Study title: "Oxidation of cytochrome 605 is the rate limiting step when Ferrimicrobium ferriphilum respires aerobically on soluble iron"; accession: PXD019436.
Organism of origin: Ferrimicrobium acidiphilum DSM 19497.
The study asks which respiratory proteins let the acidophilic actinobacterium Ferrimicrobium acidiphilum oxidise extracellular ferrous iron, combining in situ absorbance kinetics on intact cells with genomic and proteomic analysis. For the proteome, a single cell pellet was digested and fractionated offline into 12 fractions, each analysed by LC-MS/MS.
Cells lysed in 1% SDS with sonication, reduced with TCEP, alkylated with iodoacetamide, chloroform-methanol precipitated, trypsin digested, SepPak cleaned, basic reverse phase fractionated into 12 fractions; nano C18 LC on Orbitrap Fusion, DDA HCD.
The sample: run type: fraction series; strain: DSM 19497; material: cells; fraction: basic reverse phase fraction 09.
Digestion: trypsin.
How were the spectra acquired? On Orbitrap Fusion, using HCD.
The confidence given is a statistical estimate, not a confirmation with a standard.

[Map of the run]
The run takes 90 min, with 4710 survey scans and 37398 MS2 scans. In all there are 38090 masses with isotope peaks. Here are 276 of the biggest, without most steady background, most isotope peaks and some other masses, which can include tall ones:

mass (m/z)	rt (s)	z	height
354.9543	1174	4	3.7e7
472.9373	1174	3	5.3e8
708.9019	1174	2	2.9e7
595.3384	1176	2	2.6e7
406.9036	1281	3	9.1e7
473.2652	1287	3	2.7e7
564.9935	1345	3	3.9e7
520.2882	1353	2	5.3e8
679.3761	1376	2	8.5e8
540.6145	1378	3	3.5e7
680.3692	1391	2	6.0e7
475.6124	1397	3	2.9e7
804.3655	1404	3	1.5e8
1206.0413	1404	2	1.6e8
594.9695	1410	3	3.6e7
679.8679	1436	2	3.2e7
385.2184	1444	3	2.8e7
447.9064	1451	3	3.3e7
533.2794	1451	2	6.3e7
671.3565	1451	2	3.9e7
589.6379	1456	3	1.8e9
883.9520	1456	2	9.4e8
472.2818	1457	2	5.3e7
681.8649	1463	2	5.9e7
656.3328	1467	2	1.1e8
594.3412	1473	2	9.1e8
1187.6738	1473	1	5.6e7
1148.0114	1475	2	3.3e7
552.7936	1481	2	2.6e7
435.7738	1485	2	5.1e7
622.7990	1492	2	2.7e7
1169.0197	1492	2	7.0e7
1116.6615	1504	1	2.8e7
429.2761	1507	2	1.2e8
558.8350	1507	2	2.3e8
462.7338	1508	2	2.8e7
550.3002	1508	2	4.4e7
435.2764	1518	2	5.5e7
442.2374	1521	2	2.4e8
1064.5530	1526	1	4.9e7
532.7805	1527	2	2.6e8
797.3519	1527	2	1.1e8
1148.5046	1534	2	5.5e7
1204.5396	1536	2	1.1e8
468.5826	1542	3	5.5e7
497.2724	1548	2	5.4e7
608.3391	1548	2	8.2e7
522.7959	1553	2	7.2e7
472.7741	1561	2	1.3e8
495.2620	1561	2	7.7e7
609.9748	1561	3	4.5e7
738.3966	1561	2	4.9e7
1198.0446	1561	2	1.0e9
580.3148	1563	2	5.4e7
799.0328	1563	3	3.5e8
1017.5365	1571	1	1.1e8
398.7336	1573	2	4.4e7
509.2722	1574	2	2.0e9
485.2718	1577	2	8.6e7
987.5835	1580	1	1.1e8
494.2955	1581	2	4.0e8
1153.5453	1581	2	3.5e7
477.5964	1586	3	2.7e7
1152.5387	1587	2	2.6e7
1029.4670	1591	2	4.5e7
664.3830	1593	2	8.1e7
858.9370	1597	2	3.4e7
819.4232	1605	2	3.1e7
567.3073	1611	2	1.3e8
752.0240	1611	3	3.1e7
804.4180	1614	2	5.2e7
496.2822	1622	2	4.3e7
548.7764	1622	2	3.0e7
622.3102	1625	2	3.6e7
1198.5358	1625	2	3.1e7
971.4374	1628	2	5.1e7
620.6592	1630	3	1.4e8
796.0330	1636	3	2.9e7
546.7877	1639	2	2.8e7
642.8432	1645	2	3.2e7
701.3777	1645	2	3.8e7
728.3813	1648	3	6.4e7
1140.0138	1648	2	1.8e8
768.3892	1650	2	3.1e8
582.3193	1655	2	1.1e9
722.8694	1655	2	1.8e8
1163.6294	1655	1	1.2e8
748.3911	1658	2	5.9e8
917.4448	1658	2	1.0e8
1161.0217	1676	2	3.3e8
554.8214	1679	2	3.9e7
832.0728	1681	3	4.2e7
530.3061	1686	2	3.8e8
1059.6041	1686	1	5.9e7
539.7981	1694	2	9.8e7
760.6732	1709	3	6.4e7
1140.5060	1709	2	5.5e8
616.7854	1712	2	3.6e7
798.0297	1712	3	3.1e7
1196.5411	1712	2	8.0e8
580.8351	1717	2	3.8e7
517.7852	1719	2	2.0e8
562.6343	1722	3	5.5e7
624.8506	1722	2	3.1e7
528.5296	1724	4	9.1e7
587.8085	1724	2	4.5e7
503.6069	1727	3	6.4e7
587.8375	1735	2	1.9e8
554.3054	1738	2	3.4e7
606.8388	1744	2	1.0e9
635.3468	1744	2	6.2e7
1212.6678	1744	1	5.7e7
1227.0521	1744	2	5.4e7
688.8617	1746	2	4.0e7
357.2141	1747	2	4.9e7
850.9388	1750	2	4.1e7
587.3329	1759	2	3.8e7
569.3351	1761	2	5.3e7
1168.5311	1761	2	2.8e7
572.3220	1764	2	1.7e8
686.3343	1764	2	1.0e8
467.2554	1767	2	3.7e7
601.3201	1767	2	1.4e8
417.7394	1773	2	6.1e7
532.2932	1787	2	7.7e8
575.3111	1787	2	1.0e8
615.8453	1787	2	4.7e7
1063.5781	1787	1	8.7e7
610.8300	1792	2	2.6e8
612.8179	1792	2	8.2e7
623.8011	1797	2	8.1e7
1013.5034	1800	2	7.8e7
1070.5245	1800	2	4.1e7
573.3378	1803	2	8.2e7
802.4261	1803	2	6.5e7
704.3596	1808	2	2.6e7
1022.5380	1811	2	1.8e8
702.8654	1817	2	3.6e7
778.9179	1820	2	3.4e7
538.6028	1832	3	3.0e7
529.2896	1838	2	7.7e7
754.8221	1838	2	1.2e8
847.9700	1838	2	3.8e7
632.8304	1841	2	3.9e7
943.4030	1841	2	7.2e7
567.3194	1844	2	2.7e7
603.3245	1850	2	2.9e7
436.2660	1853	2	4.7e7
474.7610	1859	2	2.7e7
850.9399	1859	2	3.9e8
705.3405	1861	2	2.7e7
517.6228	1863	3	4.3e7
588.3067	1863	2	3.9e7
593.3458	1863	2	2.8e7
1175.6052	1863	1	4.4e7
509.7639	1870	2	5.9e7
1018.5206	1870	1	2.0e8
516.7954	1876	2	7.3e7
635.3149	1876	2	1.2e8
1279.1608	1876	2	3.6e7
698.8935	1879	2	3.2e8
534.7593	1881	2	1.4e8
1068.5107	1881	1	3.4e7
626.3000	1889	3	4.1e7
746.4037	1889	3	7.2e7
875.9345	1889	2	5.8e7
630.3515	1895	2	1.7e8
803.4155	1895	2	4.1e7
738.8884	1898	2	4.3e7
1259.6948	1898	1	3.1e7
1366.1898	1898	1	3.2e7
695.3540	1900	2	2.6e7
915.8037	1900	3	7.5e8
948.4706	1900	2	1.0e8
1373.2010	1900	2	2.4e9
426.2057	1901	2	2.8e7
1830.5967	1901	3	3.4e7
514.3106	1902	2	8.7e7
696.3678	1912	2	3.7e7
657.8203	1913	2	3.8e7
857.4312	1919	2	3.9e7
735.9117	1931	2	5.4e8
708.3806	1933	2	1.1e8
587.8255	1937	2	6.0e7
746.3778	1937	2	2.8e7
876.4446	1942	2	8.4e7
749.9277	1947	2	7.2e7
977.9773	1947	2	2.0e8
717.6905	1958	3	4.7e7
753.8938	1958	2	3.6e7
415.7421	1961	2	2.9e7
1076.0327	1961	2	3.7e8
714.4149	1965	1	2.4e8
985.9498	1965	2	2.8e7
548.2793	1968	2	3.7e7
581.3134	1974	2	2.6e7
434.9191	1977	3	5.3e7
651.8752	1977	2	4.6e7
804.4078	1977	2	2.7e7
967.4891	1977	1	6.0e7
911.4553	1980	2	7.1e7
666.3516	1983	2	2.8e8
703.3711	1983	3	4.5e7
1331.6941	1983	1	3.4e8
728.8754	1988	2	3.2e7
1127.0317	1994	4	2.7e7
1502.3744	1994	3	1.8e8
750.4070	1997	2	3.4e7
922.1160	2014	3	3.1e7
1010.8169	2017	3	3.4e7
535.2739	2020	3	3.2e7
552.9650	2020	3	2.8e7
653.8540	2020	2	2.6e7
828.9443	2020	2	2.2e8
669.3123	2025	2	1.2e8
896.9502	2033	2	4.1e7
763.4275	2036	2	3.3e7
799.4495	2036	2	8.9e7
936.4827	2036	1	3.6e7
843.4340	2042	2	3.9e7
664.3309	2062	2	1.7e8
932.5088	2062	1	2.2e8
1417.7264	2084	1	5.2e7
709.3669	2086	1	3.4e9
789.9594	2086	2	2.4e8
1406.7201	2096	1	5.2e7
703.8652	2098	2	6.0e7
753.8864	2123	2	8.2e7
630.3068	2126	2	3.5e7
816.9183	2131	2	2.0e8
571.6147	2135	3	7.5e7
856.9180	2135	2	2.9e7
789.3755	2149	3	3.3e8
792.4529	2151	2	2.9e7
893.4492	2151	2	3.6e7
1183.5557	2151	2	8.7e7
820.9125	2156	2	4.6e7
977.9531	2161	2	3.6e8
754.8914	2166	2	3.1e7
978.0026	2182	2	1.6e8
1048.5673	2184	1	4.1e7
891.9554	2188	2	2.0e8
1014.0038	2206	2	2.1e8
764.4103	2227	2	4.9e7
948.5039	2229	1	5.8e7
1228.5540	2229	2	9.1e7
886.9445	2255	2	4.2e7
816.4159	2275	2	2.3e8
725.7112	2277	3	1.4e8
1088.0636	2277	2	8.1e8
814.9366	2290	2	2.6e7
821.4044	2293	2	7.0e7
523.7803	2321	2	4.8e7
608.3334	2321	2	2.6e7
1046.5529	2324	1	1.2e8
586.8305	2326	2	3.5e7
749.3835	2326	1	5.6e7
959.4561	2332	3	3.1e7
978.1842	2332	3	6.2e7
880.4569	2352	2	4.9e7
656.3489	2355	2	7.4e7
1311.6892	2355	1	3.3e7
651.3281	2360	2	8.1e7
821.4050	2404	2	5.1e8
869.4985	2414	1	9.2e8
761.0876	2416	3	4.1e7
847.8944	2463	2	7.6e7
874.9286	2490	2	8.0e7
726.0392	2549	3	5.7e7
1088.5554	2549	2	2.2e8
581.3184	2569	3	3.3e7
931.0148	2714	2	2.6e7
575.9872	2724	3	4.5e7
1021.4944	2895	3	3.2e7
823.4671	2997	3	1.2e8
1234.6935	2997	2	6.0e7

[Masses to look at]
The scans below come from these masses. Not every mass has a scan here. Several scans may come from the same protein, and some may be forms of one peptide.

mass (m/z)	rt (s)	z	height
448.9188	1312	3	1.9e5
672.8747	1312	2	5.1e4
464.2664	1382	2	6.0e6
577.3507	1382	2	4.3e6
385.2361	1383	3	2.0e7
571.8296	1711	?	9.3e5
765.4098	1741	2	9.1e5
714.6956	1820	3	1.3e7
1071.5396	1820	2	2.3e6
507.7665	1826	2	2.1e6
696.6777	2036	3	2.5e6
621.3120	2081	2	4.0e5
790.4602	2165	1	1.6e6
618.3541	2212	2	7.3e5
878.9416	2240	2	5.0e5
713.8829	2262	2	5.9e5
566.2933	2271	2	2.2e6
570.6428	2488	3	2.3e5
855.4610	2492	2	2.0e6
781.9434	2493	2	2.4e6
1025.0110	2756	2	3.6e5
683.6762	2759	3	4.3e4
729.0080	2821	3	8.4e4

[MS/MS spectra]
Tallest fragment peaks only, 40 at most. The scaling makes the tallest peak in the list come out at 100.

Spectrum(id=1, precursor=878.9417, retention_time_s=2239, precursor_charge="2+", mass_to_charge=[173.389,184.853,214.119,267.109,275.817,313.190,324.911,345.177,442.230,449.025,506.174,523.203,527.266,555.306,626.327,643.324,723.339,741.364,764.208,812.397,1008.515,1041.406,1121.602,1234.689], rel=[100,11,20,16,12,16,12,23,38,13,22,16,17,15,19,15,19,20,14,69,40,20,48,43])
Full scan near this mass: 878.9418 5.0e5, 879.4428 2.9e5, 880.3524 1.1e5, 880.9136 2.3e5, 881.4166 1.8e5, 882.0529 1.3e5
Candidate peptides:
1. EHLFVDAPVIISSDNT	secure
Identified fragments:
y5: 523.203
b2: 267.109
b4: 527.266
b5: 626.327
b6: 741.364
b7: 812.397
b9: 1008.515
b10: 1121.602
b11: 1234.689
y5-NH3: 506.174
b6-H2O: 723.339

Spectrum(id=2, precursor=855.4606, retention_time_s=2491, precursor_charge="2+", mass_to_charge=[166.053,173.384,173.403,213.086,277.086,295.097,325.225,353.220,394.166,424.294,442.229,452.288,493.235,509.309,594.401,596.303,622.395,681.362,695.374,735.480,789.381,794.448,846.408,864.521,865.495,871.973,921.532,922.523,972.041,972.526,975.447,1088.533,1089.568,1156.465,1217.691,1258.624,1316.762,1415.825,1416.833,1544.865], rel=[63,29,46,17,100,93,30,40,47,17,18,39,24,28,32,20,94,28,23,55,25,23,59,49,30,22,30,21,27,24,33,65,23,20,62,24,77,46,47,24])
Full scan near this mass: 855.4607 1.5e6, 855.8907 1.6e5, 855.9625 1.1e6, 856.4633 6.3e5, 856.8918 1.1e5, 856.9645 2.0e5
Candidate peptides:
1. GPVVVGIIEGPAQVVEM(ox)	secure
Identified fragments:
y1: 166.053
y2: 295.097
y3: 394.166
y4: 493.235
y7: 789.381
y8: 846.408
y9: 975.447
y10: 1088.533
y12: 1258.624
b4: 353.220
b5: 452.288
b6: 509.309
b7: 622.395
b8: 735.480
b9: 864.521
b10: 921.532
b13: 1217.691
b14: 1316.762
b15: 1415.825
b16: 1544.865
y2-H2O: 277.086
a4: 325.225
a5: 424.294
a7: 594.401
b15 isotope: 1416.833

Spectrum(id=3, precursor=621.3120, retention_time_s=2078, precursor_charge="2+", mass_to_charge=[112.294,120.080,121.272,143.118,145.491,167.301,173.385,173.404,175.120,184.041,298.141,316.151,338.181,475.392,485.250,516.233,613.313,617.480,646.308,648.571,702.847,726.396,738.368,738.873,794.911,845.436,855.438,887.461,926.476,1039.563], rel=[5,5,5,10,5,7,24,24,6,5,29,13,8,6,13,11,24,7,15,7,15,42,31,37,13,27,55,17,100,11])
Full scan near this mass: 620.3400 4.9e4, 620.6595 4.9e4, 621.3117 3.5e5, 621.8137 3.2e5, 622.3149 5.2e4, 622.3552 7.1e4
Candidate peptides:
1. DSIAELQFYR	secure
Identified fragments:
y1: 175.120
y2: 338.181
y3: 485.250
y4: 613.313
y5: 726.396
y6: 855.438
y7: 926.476
y8: 1039.563
b3: 316.151
b5: 516.233
b3-H2O: 298.141
imm. F: 120.080

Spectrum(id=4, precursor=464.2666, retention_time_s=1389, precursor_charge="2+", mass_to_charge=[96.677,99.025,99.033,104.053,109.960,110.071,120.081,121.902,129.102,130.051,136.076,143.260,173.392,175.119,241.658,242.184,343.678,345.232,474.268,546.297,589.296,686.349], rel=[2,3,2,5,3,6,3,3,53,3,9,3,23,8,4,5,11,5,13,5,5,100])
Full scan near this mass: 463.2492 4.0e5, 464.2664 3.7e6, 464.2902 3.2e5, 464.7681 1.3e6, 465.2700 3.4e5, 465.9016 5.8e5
Candidate peptides:
1. LKPDAVER	secure
Identified fragments:
y1: 175.119
y4: 474.268
y5: 589.296
y6: 686.349
y6++: 343.678
b2: 242.184

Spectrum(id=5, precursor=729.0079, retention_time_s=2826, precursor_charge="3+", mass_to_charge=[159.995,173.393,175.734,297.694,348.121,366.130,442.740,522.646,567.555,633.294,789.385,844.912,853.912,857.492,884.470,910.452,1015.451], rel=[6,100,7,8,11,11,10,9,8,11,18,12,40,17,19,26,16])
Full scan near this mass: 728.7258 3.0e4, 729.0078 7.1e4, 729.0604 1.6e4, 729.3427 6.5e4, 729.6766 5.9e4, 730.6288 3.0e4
Candidate peptides:
1. DSYLEALQHLQ(deam)ADFENYK	uncertain
2. DSYLEALQHLQADFEN(deam)YK	outside chance
The fragments leave the site open.
Identified fragments under the best match:
y8: 1015.451
y10++: 633.294
y13++: 789.385
y14++: 853.912
y15++: 910.452
b3: 366.130
y14-H2O++: 844.912
b3-H2O: 348.121

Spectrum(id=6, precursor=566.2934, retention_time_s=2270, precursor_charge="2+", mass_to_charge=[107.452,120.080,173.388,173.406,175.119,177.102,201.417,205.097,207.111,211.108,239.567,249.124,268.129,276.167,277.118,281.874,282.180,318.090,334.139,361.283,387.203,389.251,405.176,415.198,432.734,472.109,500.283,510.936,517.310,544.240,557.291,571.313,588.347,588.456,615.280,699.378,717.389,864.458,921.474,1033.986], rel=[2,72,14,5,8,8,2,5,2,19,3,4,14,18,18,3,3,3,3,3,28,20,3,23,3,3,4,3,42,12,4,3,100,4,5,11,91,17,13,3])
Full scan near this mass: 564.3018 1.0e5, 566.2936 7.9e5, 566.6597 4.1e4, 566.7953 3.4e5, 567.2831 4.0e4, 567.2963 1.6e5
Candidate peptides:
1. LN(-nh3)GFEAQITR	favoured
Identified fragments:
y1: 175.119
y2: 276.167
y3: 389.251
y4: 517.310
y5: 588.347
y6: 717.389
y7: 864.458
y7++: 432.734
y8: 921.474
b2: 211.108
b3: 268.129
b4: 415.198
b5: 544.240
b6: 615.280
y4-NH3: 500.283
y6-H2O: 699.378
a4: 387.203
parent-H2O++: 557.291
internal GF-CO: 177.102
internal GF: 205.097
internal FE-CO: 249.124
internal FE: 277.118
internal GFE: 334.139
internal GFEA: 405.176
imm. F: 120.080

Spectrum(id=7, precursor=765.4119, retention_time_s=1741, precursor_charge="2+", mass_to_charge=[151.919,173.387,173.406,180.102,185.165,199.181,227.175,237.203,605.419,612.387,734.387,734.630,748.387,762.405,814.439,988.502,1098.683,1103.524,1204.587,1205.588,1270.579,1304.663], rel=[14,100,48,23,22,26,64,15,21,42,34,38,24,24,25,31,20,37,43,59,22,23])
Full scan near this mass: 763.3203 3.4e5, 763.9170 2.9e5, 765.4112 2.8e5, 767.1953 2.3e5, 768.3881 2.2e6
Candidate peptides:
1. ILVTDSSSDPVAAVR	probable
Identified fragments:
y6: 612.387
y8: 814.439
y10: 988.502
y11: 1103.524
y12: 1204.587
b2: 227.175
a2: 199.181
y12 isotope: 1205.588

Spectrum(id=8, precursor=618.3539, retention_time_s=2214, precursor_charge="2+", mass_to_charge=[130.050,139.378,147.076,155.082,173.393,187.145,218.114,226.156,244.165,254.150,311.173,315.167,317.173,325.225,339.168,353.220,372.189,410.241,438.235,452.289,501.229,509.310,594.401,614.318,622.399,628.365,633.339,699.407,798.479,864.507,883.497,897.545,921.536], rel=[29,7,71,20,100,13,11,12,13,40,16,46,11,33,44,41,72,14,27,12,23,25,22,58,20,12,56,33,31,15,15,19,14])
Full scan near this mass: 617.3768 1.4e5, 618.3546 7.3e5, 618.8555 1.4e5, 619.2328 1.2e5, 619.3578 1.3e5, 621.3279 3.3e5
Compared with scan 2, the neutral mass is about 474.21 Da lighter. The peaks in common include scan 2's b4, b5, b6, b7 and b10. Shifted by that mass: scan 2's y7 to 315.167 (y3 here), y8 to 372.189 (y4 here), y9 to 501.229 (y5 here), y10 to 614.318 (y6 here).
Candidate peptides:
1. GPVVVGIIEGPAQ	secure
Identified fragments:
y1: 147.076
y2: 218.114
y3: 315.167
y4: 372.189
y5: 501.229
y6: 614.318
y9: 883.497
b2: 155.082
b3: 254.150
b4: 353.220
b5: 452.289
b6: 509.310
b7: 622.399
b10: 921.536
y1-NH3: 130.050
a3: 226.156
a4: 325.225
a7: 594.401

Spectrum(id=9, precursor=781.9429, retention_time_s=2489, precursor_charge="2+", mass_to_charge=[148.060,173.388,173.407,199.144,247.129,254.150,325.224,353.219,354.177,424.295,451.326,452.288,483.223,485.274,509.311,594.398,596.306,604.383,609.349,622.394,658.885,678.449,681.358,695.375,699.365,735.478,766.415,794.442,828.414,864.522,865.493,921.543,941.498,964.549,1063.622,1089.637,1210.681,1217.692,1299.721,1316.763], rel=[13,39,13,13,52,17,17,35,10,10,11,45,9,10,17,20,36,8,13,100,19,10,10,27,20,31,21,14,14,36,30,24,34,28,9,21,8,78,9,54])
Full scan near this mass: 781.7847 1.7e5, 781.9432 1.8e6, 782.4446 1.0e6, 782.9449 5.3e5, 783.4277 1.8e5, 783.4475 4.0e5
Compared with scan 8, this peptide measures about 327.18 Da heavier. Recurring here: scan 8's b3, b4, b5, b6, b7 and b10. Moved by the same mass: scan 8's y4 to 699.365 (y7 here), y5 to 828.414 (y8 here), y6 to 941.498 (y9 here), y9 to 1210.681 (y12 here).
Candidate peptides:
1. GPVVVGIIEGPAQVVE	secure
Identified fragments:
y1: 148.060
y2: 247.129
y7: 699.365
y8: 828.414
y9: 941.498
y12: 1210.681
b3: 254.150
b4: 353.219
b5: 452.288
b6: 509.311
b7: 622.394
b8: 735.478
b9: 864.522
b10: 921.543
b12: 1089.637
b13: 1217.692
b14: 1316.763
y7-H2O: 681.358
b7-H2O: 604.383
a4: 325.224
a5: 424.295
a7: 594.398
internal VV: 199.144
internal GPAQ: 354.177

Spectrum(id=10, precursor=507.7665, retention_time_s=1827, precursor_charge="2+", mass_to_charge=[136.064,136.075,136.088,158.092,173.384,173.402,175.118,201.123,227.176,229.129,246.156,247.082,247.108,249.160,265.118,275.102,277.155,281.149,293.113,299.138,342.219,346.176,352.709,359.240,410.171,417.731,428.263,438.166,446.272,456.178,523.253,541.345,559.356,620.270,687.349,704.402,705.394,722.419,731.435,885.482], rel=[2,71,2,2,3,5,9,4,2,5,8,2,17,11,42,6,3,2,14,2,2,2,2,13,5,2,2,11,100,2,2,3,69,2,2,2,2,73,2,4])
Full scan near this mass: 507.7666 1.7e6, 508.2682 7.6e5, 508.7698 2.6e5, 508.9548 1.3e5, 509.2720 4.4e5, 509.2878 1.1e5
Candidate peptides:
1. EYYLSLAR	secure
Identified fragments:
y1: 175.118
y2: 246.156
y3: 359.240
y4: 446.272
y5: 559.356
y6: 722.419
y7: 885.482
b2: 293.113
b3: 456.178
y1-NH3: 158.092
y2-NH3: 229.129
y4-H2O: 428.263
y5-H2O: 541.345
y6-H2O: 704.402
y6-NH3: 705.394
y6-H2O++: 352.709
b2-H2O: 275.102
b3-H2O: 438.166
a2: 265.118
internal LS: 201.123
internal YL-CO: 249.160
internal YL: 277.155
imm. Y: 136.075

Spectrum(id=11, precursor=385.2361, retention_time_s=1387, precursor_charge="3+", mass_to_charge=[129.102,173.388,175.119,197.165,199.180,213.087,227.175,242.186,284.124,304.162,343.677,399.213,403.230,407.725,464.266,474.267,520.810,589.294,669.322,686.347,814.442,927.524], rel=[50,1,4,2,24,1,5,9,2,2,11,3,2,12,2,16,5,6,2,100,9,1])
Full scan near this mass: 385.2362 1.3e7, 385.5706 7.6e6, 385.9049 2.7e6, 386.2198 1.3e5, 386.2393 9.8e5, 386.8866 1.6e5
Compared with scan 4, the neutral mass is about 226.17 Da heavier. The two peak together, so the shorter may have broken off the longer in the ion source. Recurring here: that scan's y1, y4, y5, y6 and y6++.
Candidate peptides:
1. IILKPDAVER	secure
Identified fragments:
y1: 175.119
y2: 304.162
y3: 403.230
y4: 474.267
y5: 589.294
y6: 686.347
y6++: 343.677
y7: 814.442
y7++: 407.725
y8: 927.524
y8++: 464.266
y9++: 520.810
b2: 227.175
y6-NH3: 669.322
y7-NH3++: 399.213
a2: 199.180
internal PD: 213.087
internal LK: 242.186
internal PDA: 284.124

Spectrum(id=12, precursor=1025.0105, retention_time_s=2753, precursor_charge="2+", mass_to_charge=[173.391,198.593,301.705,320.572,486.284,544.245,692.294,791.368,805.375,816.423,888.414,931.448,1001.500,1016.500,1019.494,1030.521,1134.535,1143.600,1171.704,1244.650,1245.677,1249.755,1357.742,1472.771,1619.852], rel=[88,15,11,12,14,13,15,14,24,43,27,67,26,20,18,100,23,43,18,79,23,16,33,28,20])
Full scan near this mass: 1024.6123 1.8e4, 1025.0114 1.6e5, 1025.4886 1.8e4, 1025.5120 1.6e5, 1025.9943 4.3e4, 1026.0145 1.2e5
Candidate peptides:
1. LGGSDFDLTIVDGALDAVDR	probable
Identified fragments:
y8: 816.423
y9: 931.448
y10: 1030.521
y11: 1143.600
y12: 1244.650
y13: 1357.742
y14: 1472.771
y15: 1619.852
b7: 692.294
b8: 805.375
b10: 1019.494
b9-H2O: 888.414
b10-H2O: 1001.500
parent-NH3++: 1016.500

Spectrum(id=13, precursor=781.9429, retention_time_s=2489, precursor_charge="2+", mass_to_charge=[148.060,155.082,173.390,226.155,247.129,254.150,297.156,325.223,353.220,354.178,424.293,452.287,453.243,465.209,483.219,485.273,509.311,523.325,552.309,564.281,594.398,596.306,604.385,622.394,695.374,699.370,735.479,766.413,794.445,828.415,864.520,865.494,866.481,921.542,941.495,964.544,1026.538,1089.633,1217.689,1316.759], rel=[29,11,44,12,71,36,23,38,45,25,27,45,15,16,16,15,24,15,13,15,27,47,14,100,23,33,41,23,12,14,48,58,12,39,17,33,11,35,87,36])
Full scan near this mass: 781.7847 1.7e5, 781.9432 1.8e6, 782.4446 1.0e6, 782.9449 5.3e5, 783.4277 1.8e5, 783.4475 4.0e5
Same precursor as scan 9 and at about the same time. The peaks in common include scan 9's b12, b13, b14, y1, y2, y7, y8 and y9.
Candidate peptides:
1. GPVVVGIIEGPAQVVE	secure
Identified fragments:
y1: 148.060
y2: 247.129
y7: 699.370
y8: 828.415
y9: 941.495
b2: 155.082
b3: 254.150
b4: 353.220
b5: 452.287
b6: 509.311
b7: 622.394
b8: 735.479
b9: 864.520
b10: 921.542
b12: 1089.633
b13: 1217.689
b14: 1316.759
b7-H2O: 604.385
a3: 226.155
a4: 325.223
a5: 424.293
a7: 594.398
internal PAQ: 297.156
internal GPAQ: 354.178

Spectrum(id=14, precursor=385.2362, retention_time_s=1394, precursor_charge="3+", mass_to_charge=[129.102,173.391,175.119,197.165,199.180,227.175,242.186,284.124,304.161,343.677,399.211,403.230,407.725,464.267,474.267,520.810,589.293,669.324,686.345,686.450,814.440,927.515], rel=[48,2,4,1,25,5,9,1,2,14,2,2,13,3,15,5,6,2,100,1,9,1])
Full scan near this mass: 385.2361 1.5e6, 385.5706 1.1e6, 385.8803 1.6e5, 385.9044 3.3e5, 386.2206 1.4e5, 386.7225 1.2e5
Same precursor as scan 11 and at about the same time. Shared peaks include scan 11's y4, y5, y6, y6++, y7, y7++, y8++ and y9++.
Candidate peptides:
1. IILKPDAVER	secure
Identified fragments:
y1: 175.119
y2: 304.161
y3: 403.230
y4: 474.267
y5: 589.293
y6: 686.345
y6++: 343.677
y7: 814.440
y7++: 407.725
y8++: 464.267
y9++: 520.810
b2: 227.175
y6-NH3: 669.324
y7-NH3++: 399.211
a2: 199.180
internal LK: 242.186
internal PDA: 284.124

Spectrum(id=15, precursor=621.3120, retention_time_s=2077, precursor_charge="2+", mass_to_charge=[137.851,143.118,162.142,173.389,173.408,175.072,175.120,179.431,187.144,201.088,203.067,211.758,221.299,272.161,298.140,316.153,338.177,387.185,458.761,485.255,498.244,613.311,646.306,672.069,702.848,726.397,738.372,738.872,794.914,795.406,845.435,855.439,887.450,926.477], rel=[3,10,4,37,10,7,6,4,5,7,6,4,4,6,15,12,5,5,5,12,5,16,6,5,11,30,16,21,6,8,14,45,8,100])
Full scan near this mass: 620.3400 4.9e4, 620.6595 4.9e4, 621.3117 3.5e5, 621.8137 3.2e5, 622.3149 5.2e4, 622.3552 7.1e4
Same precursor as scan 3 and at about the same time. Recurring here: scan 3's b3, y1, y3, y4, y5, y6 and y7.
Candidate peptides:
1. DSIAELQFYR	secure
Identified fragments:
y1: 175.120
y3: 485.255
y4: 613.311
y5: 726.397
y6: 855.439
y7: 926.477
b2: 203.067
b3: 316.153
b4: 387.185
b3-H2O: 298.140
a2: 175.072
internal AE: 201.088
internal SIA: 272.161

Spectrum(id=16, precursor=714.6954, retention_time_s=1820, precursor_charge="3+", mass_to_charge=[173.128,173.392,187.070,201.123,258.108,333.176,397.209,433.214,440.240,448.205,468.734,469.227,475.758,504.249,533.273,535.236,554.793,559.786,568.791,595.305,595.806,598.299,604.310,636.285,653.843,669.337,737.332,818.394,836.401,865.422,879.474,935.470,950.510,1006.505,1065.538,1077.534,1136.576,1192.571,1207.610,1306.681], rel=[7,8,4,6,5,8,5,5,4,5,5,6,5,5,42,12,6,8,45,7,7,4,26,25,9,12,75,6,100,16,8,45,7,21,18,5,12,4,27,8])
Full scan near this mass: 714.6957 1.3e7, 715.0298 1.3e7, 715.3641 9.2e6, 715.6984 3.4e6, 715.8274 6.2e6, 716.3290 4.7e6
Candidate peptides:
1. SIPHYAPLADAAVVTTSDGEK	secure
Identified fragments:
y3: 333.176
y4: 448.205
y5: 535.236
y6: 636.285
y7: 737.332
y8: 836.401
y9: 935.470
y10: 1006.505
y11: 1077.534
y12: 1192.571
b2: 201.123
b5: 598.299
b6: 669.337
b8: 879.474
b8++: 440.240
b9: 950.510
b9++: 475.758
b10: 1065.538
b10++: 533.273
b11: 1136.576
b11++: 568.791
b12: 1207.610
b12++: 604.310
b13: 1306.681
b13++: 653.843
y8-H2O: 818.394
b11-H2O++: 559.786
b12-H2O++: 595.305
a2: 173.128
internal AD: 187.070
internal ADA: 258.108
internal PLAD: 397.209
b12-H2O++ isotope: 595.806

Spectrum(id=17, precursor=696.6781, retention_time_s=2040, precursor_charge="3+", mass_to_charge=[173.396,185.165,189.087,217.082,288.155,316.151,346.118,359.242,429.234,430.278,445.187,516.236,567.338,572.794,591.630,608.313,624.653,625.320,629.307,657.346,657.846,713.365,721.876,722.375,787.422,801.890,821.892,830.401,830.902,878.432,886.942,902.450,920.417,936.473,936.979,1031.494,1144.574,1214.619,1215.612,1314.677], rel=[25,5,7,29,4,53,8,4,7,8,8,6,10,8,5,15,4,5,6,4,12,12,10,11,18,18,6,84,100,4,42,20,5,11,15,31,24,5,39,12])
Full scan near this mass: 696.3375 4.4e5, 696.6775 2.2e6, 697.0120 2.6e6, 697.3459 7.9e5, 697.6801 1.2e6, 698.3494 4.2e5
Candidate peptides:
1. TDVLGC(cam)QVALQ(deam)DGYHALAR	secure
Identified fragments:
y3: 359.242
y4: 430.278
y5: 567.338
y7: 787.422
y8: 902.450
y9: 1031.494
y10: 1144.574
y10++: 572.794
y11: 1215.612
y11++: 608.313
y12: 1314.677
y12++: 657.846
y13++: 721.876
y14++: 801.890
y15++: 830.401
y16++: 886.942
y16+++: 591.630
y17++: 936.473
y17+++: 624.653
b2: 217.082
b3: 316.151
b4: 429.234
y15-NH3++: 821.892
y16-NH3++: 878.432
a2: 189.087
a3: 288.155
internal GC(cam)Q: 346.118
internal GC(cam)QV: 445.187
y13++ isotope: 722.375
y15++ isotope: 830.902
y17++ isotope: 936.979

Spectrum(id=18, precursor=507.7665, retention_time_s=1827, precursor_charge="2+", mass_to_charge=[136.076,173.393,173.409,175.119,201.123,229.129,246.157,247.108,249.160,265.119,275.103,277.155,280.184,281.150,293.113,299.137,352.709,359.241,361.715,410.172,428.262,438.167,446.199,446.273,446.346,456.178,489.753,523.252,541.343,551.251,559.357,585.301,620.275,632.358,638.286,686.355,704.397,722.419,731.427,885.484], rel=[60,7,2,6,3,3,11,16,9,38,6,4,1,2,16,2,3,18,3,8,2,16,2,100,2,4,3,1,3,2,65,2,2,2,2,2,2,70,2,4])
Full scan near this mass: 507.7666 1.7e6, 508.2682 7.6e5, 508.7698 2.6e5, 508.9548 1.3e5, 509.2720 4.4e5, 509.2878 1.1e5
Same precursor as scan 10 and at about the same time. Recurring here: that scan's b3, y1, y2, y3, y4, y5, y6 and y7.
Candidate peptides:
1. EYYLSLAR	secure
Identified fragments:
y1: 175.119
y2: 246.157
y3: 359.241
y4: 446.273
y5: 559.357
y5++: 280.184
y6: 722.419
y6++: 361.715
y7: 885.484
b2: 293.113
b3: 456.178
y2-NH3: 229.129
y4-H2O: 428.262
y5-H2O: 541.343
y6-H2O++: 352.709
b2-H2O: 275.103
b3-H2O: 438.167
b4-H2O: 551.251
b5-H2O: 638.286
a2: 265.119
internal LS: 201.123
internal YL-CO: 249.160
internal YL: 277.155
imm. Y: 136.076

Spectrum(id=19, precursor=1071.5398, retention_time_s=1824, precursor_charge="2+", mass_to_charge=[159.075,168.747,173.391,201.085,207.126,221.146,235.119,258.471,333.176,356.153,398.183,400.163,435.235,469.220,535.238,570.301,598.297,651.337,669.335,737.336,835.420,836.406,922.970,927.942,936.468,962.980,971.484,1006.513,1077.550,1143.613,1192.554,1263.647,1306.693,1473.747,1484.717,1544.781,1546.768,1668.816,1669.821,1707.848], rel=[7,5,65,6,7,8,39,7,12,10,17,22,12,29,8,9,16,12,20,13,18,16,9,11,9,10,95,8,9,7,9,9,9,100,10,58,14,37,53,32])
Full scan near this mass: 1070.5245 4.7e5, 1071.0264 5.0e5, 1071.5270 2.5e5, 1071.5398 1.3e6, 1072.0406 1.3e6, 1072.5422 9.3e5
The same neutral mass as scan 16, in a different charge state and at about the same time. Shared peaks include that scan's b13, y3, y5, y7, y8, y10, y11 and y12.
Candidate peptides:
1. SIPHYAPLADAAVVTTSDGEK	secure
Identified fragments:
y3: 333.176
y5: 535.238
y7: 737.336
y8: 836.406
y10: 1006.513
y11: 1077.550
y12: 1192.554
y15: 1473.747
y16: 1544.781
y17: 1707.848
y18++: 922.970
y19++: 971.484
b4: 435.235
b5: 598.297
b6: 669.335
b13: 1306.693
y19-NH3++: 962.980
b6-H2O: 651.337
a5: 570.301
internal PH-CO: 207.126
internal PH: 235.119
internal PHY: 398.183
internal PHYA: 469.220

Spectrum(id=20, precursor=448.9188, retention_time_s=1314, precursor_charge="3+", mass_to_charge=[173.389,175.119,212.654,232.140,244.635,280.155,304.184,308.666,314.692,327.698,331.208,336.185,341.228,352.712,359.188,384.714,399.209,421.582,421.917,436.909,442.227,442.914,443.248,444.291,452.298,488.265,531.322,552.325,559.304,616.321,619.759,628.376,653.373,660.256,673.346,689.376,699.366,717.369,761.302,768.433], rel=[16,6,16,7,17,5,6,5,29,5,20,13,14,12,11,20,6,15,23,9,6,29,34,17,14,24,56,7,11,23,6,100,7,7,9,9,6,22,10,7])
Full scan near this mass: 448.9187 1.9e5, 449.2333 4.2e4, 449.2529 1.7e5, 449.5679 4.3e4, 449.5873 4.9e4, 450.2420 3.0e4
Candidate peptides:
1. RLAM(ox)AGTPSIGVR	secure
Identified fragments:
y1: 175.119
y3: 331.208
y4: 444.291
y5: 531.322
y6: 628.376
y6++: 314.692
b3: 341.228
b4: 488.265
b4++: 244.635
b5: 559.304
b5++: 280.155
b6: 616.321
b6++: 308.666
b7: 717.369
b7++: 359.188
y8-H2O: 768.433
b6-CH4SO: 552.325
b7-CH4SO: 653.373
b7-H2O: 699.366
b9-H2O++: 442.227
a7: 689.376
parent-H2O+++: 442.914
parent-H2O+++ isotope: 443.248

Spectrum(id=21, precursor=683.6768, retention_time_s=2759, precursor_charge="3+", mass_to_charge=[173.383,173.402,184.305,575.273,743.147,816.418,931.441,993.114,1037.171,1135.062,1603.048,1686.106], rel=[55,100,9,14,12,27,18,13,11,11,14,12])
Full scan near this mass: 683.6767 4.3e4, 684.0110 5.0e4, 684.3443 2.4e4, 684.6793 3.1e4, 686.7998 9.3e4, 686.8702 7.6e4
Candidate peptides:
1. LGGSDFDLTIVDGALDAVDR	uncertain
Identified fragments:
y5: 575.273
y8: 816.418
y9: 931.441

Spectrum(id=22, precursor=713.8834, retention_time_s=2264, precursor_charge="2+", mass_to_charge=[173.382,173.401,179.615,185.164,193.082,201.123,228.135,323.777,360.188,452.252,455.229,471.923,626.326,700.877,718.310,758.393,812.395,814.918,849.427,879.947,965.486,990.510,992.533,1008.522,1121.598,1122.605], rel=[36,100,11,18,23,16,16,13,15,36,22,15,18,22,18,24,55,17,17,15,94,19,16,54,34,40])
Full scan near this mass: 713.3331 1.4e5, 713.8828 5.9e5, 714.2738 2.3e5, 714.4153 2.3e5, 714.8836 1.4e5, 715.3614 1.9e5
Relative to scan 1, this peptide measures about 330.12 Da lighter. Shared peaks include that scan's b5, b7, b9 and b10. Moved by the same mass: scan 1's y5 to 193.082 (y2 here).
Candidate peptides:
1. EHLFVDAPVIISS	secure
Identified fragments:
y2: 193.082
b5: 626.326
b7: 812.395
b8++: 455.229
b9: 1008.522
b10: 1121.598
b9-H2O: 990.510
b10 isotope: 1122.605

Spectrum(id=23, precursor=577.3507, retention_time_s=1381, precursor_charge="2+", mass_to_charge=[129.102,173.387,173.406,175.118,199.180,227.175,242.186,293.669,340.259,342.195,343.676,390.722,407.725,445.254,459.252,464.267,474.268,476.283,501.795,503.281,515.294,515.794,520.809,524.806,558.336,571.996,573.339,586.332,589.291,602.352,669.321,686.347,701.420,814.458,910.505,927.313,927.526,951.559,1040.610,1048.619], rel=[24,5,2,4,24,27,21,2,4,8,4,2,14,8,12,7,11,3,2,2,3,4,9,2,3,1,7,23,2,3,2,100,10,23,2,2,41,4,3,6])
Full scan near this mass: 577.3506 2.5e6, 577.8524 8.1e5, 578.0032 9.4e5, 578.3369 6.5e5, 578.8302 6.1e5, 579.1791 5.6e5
Same neutral mass as scan 14, in a different charge state and at about the same time. Recurring here: that scan's y1, y4, y5, y6, y6++, y7++, y8++ and y9++.
Candidate peptides:
1. IILKPDAVER	secure
Identified fragments:
y1: 175.118
y4: 474.268
y5: 589.291
y6: 686.347
y6++: 343.676
y7++: 407.725
y8: 927.526
y8++: 464.267
y9: 1040.610
y9++: 520.809
b2: 227.175
b3: 340.259
y6-NH3: 669.321
y8-NH3: 910.505
a2: 199.180
internal LK: 242.186

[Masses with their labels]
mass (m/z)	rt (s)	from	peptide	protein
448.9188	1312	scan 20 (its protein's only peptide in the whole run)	RLAM(ox)AGTPSIGVR	Long-chain-fatty-acid--CoA ligase (A0A0D8FYC7) (rests on one peptide)
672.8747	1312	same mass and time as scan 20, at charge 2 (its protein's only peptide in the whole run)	RLAM(ox)AGTPSIGVR	Long-chain-fatty-acid--CoA ligase (A0A0D8FYC7) (rests on one peptide)
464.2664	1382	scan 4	LKPDAVER	ndk
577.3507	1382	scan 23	IILKPDAVER	ndk
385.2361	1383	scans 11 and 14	IILKPDAVER	ndk
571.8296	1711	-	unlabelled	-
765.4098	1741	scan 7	ILVTDSSSDPVAAVR	Putative metallo-hydrolase (A0A0D8FXE0)
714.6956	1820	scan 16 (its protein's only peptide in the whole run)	SIPHYAPLADAAVVTTSDGEK	DUF4331 domain-containing protein (A0A0D8FVY5) (rests on one peptide)
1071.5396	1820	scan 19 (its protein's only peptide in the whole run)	SIPHYAPLADAAVVTTSDGEK	DUF4331 domain-containing protein (A0A0D8FVY5) (rests on one peptide)
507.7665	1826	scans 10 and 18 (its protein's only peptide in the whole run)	EYYLSLAR	HTH tetR-type domain-containing protein (A0A0D8FYN1) (rests on one peptide)
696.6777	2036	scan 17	TDVLGC(cam)QVALQ(deam)DGYHALAR	Uncharacterized protein (A0A0D8FRP0)
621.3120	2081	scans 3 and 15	DSIAELQFYR	orn
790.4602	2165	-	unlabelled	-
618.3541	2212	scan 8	GPVVVGIIEGPAQ	ndk
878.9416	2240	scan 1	EHLFVDAPVIISSDNT	orn
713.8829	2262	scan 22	EHLFVDAPVIISS	orn
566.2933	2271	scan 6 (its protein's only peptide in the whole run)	LN(-nh3)GFEAQITR (uncertain)	Hydroxypyruvate reductase (A0A0D8FQ46), if the peptide is right (rests on one peptide)
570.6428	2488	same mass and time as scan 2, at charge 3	GPVVVGIIEGPAQVVEM(ox)	ndk
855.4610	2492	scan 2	GPVVVGIIEGPAQVVEM(ox)	ndk
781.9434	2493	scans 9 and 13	GPVVVGIIEGPAQVVE	ndk
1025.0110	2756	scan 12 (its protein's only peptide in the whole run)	LGGSDFDLTIVDGALDAVDR	gabR (rests on one peptide)
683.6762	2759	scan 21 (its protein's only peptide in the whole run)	LGGSDFDLTIVDGALDAVDR (uncertain)	gabR, if the peptide is right (rests on one peptide)
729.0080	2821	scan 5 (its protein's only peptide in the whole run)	DSYLEALQHLQ(deam)ADFENYK (site uncertain)	grpE (rests on one peptide)

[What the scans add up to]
- Scans 1, 3, 15 and 22: 3 peptides of Oligoribonuclease (orn, A0A0D8FRZ3). These scans cover residues 176-201 of its 201 residues.
- Scans 2, 4, 8, 9, 11, 13, 14 and 23: 5 peptides of Nucleoside diphosphate kinase (ndk, A0A0D8FYY3). These scans cover residues 6-15 and 68-84 of its 138 residues.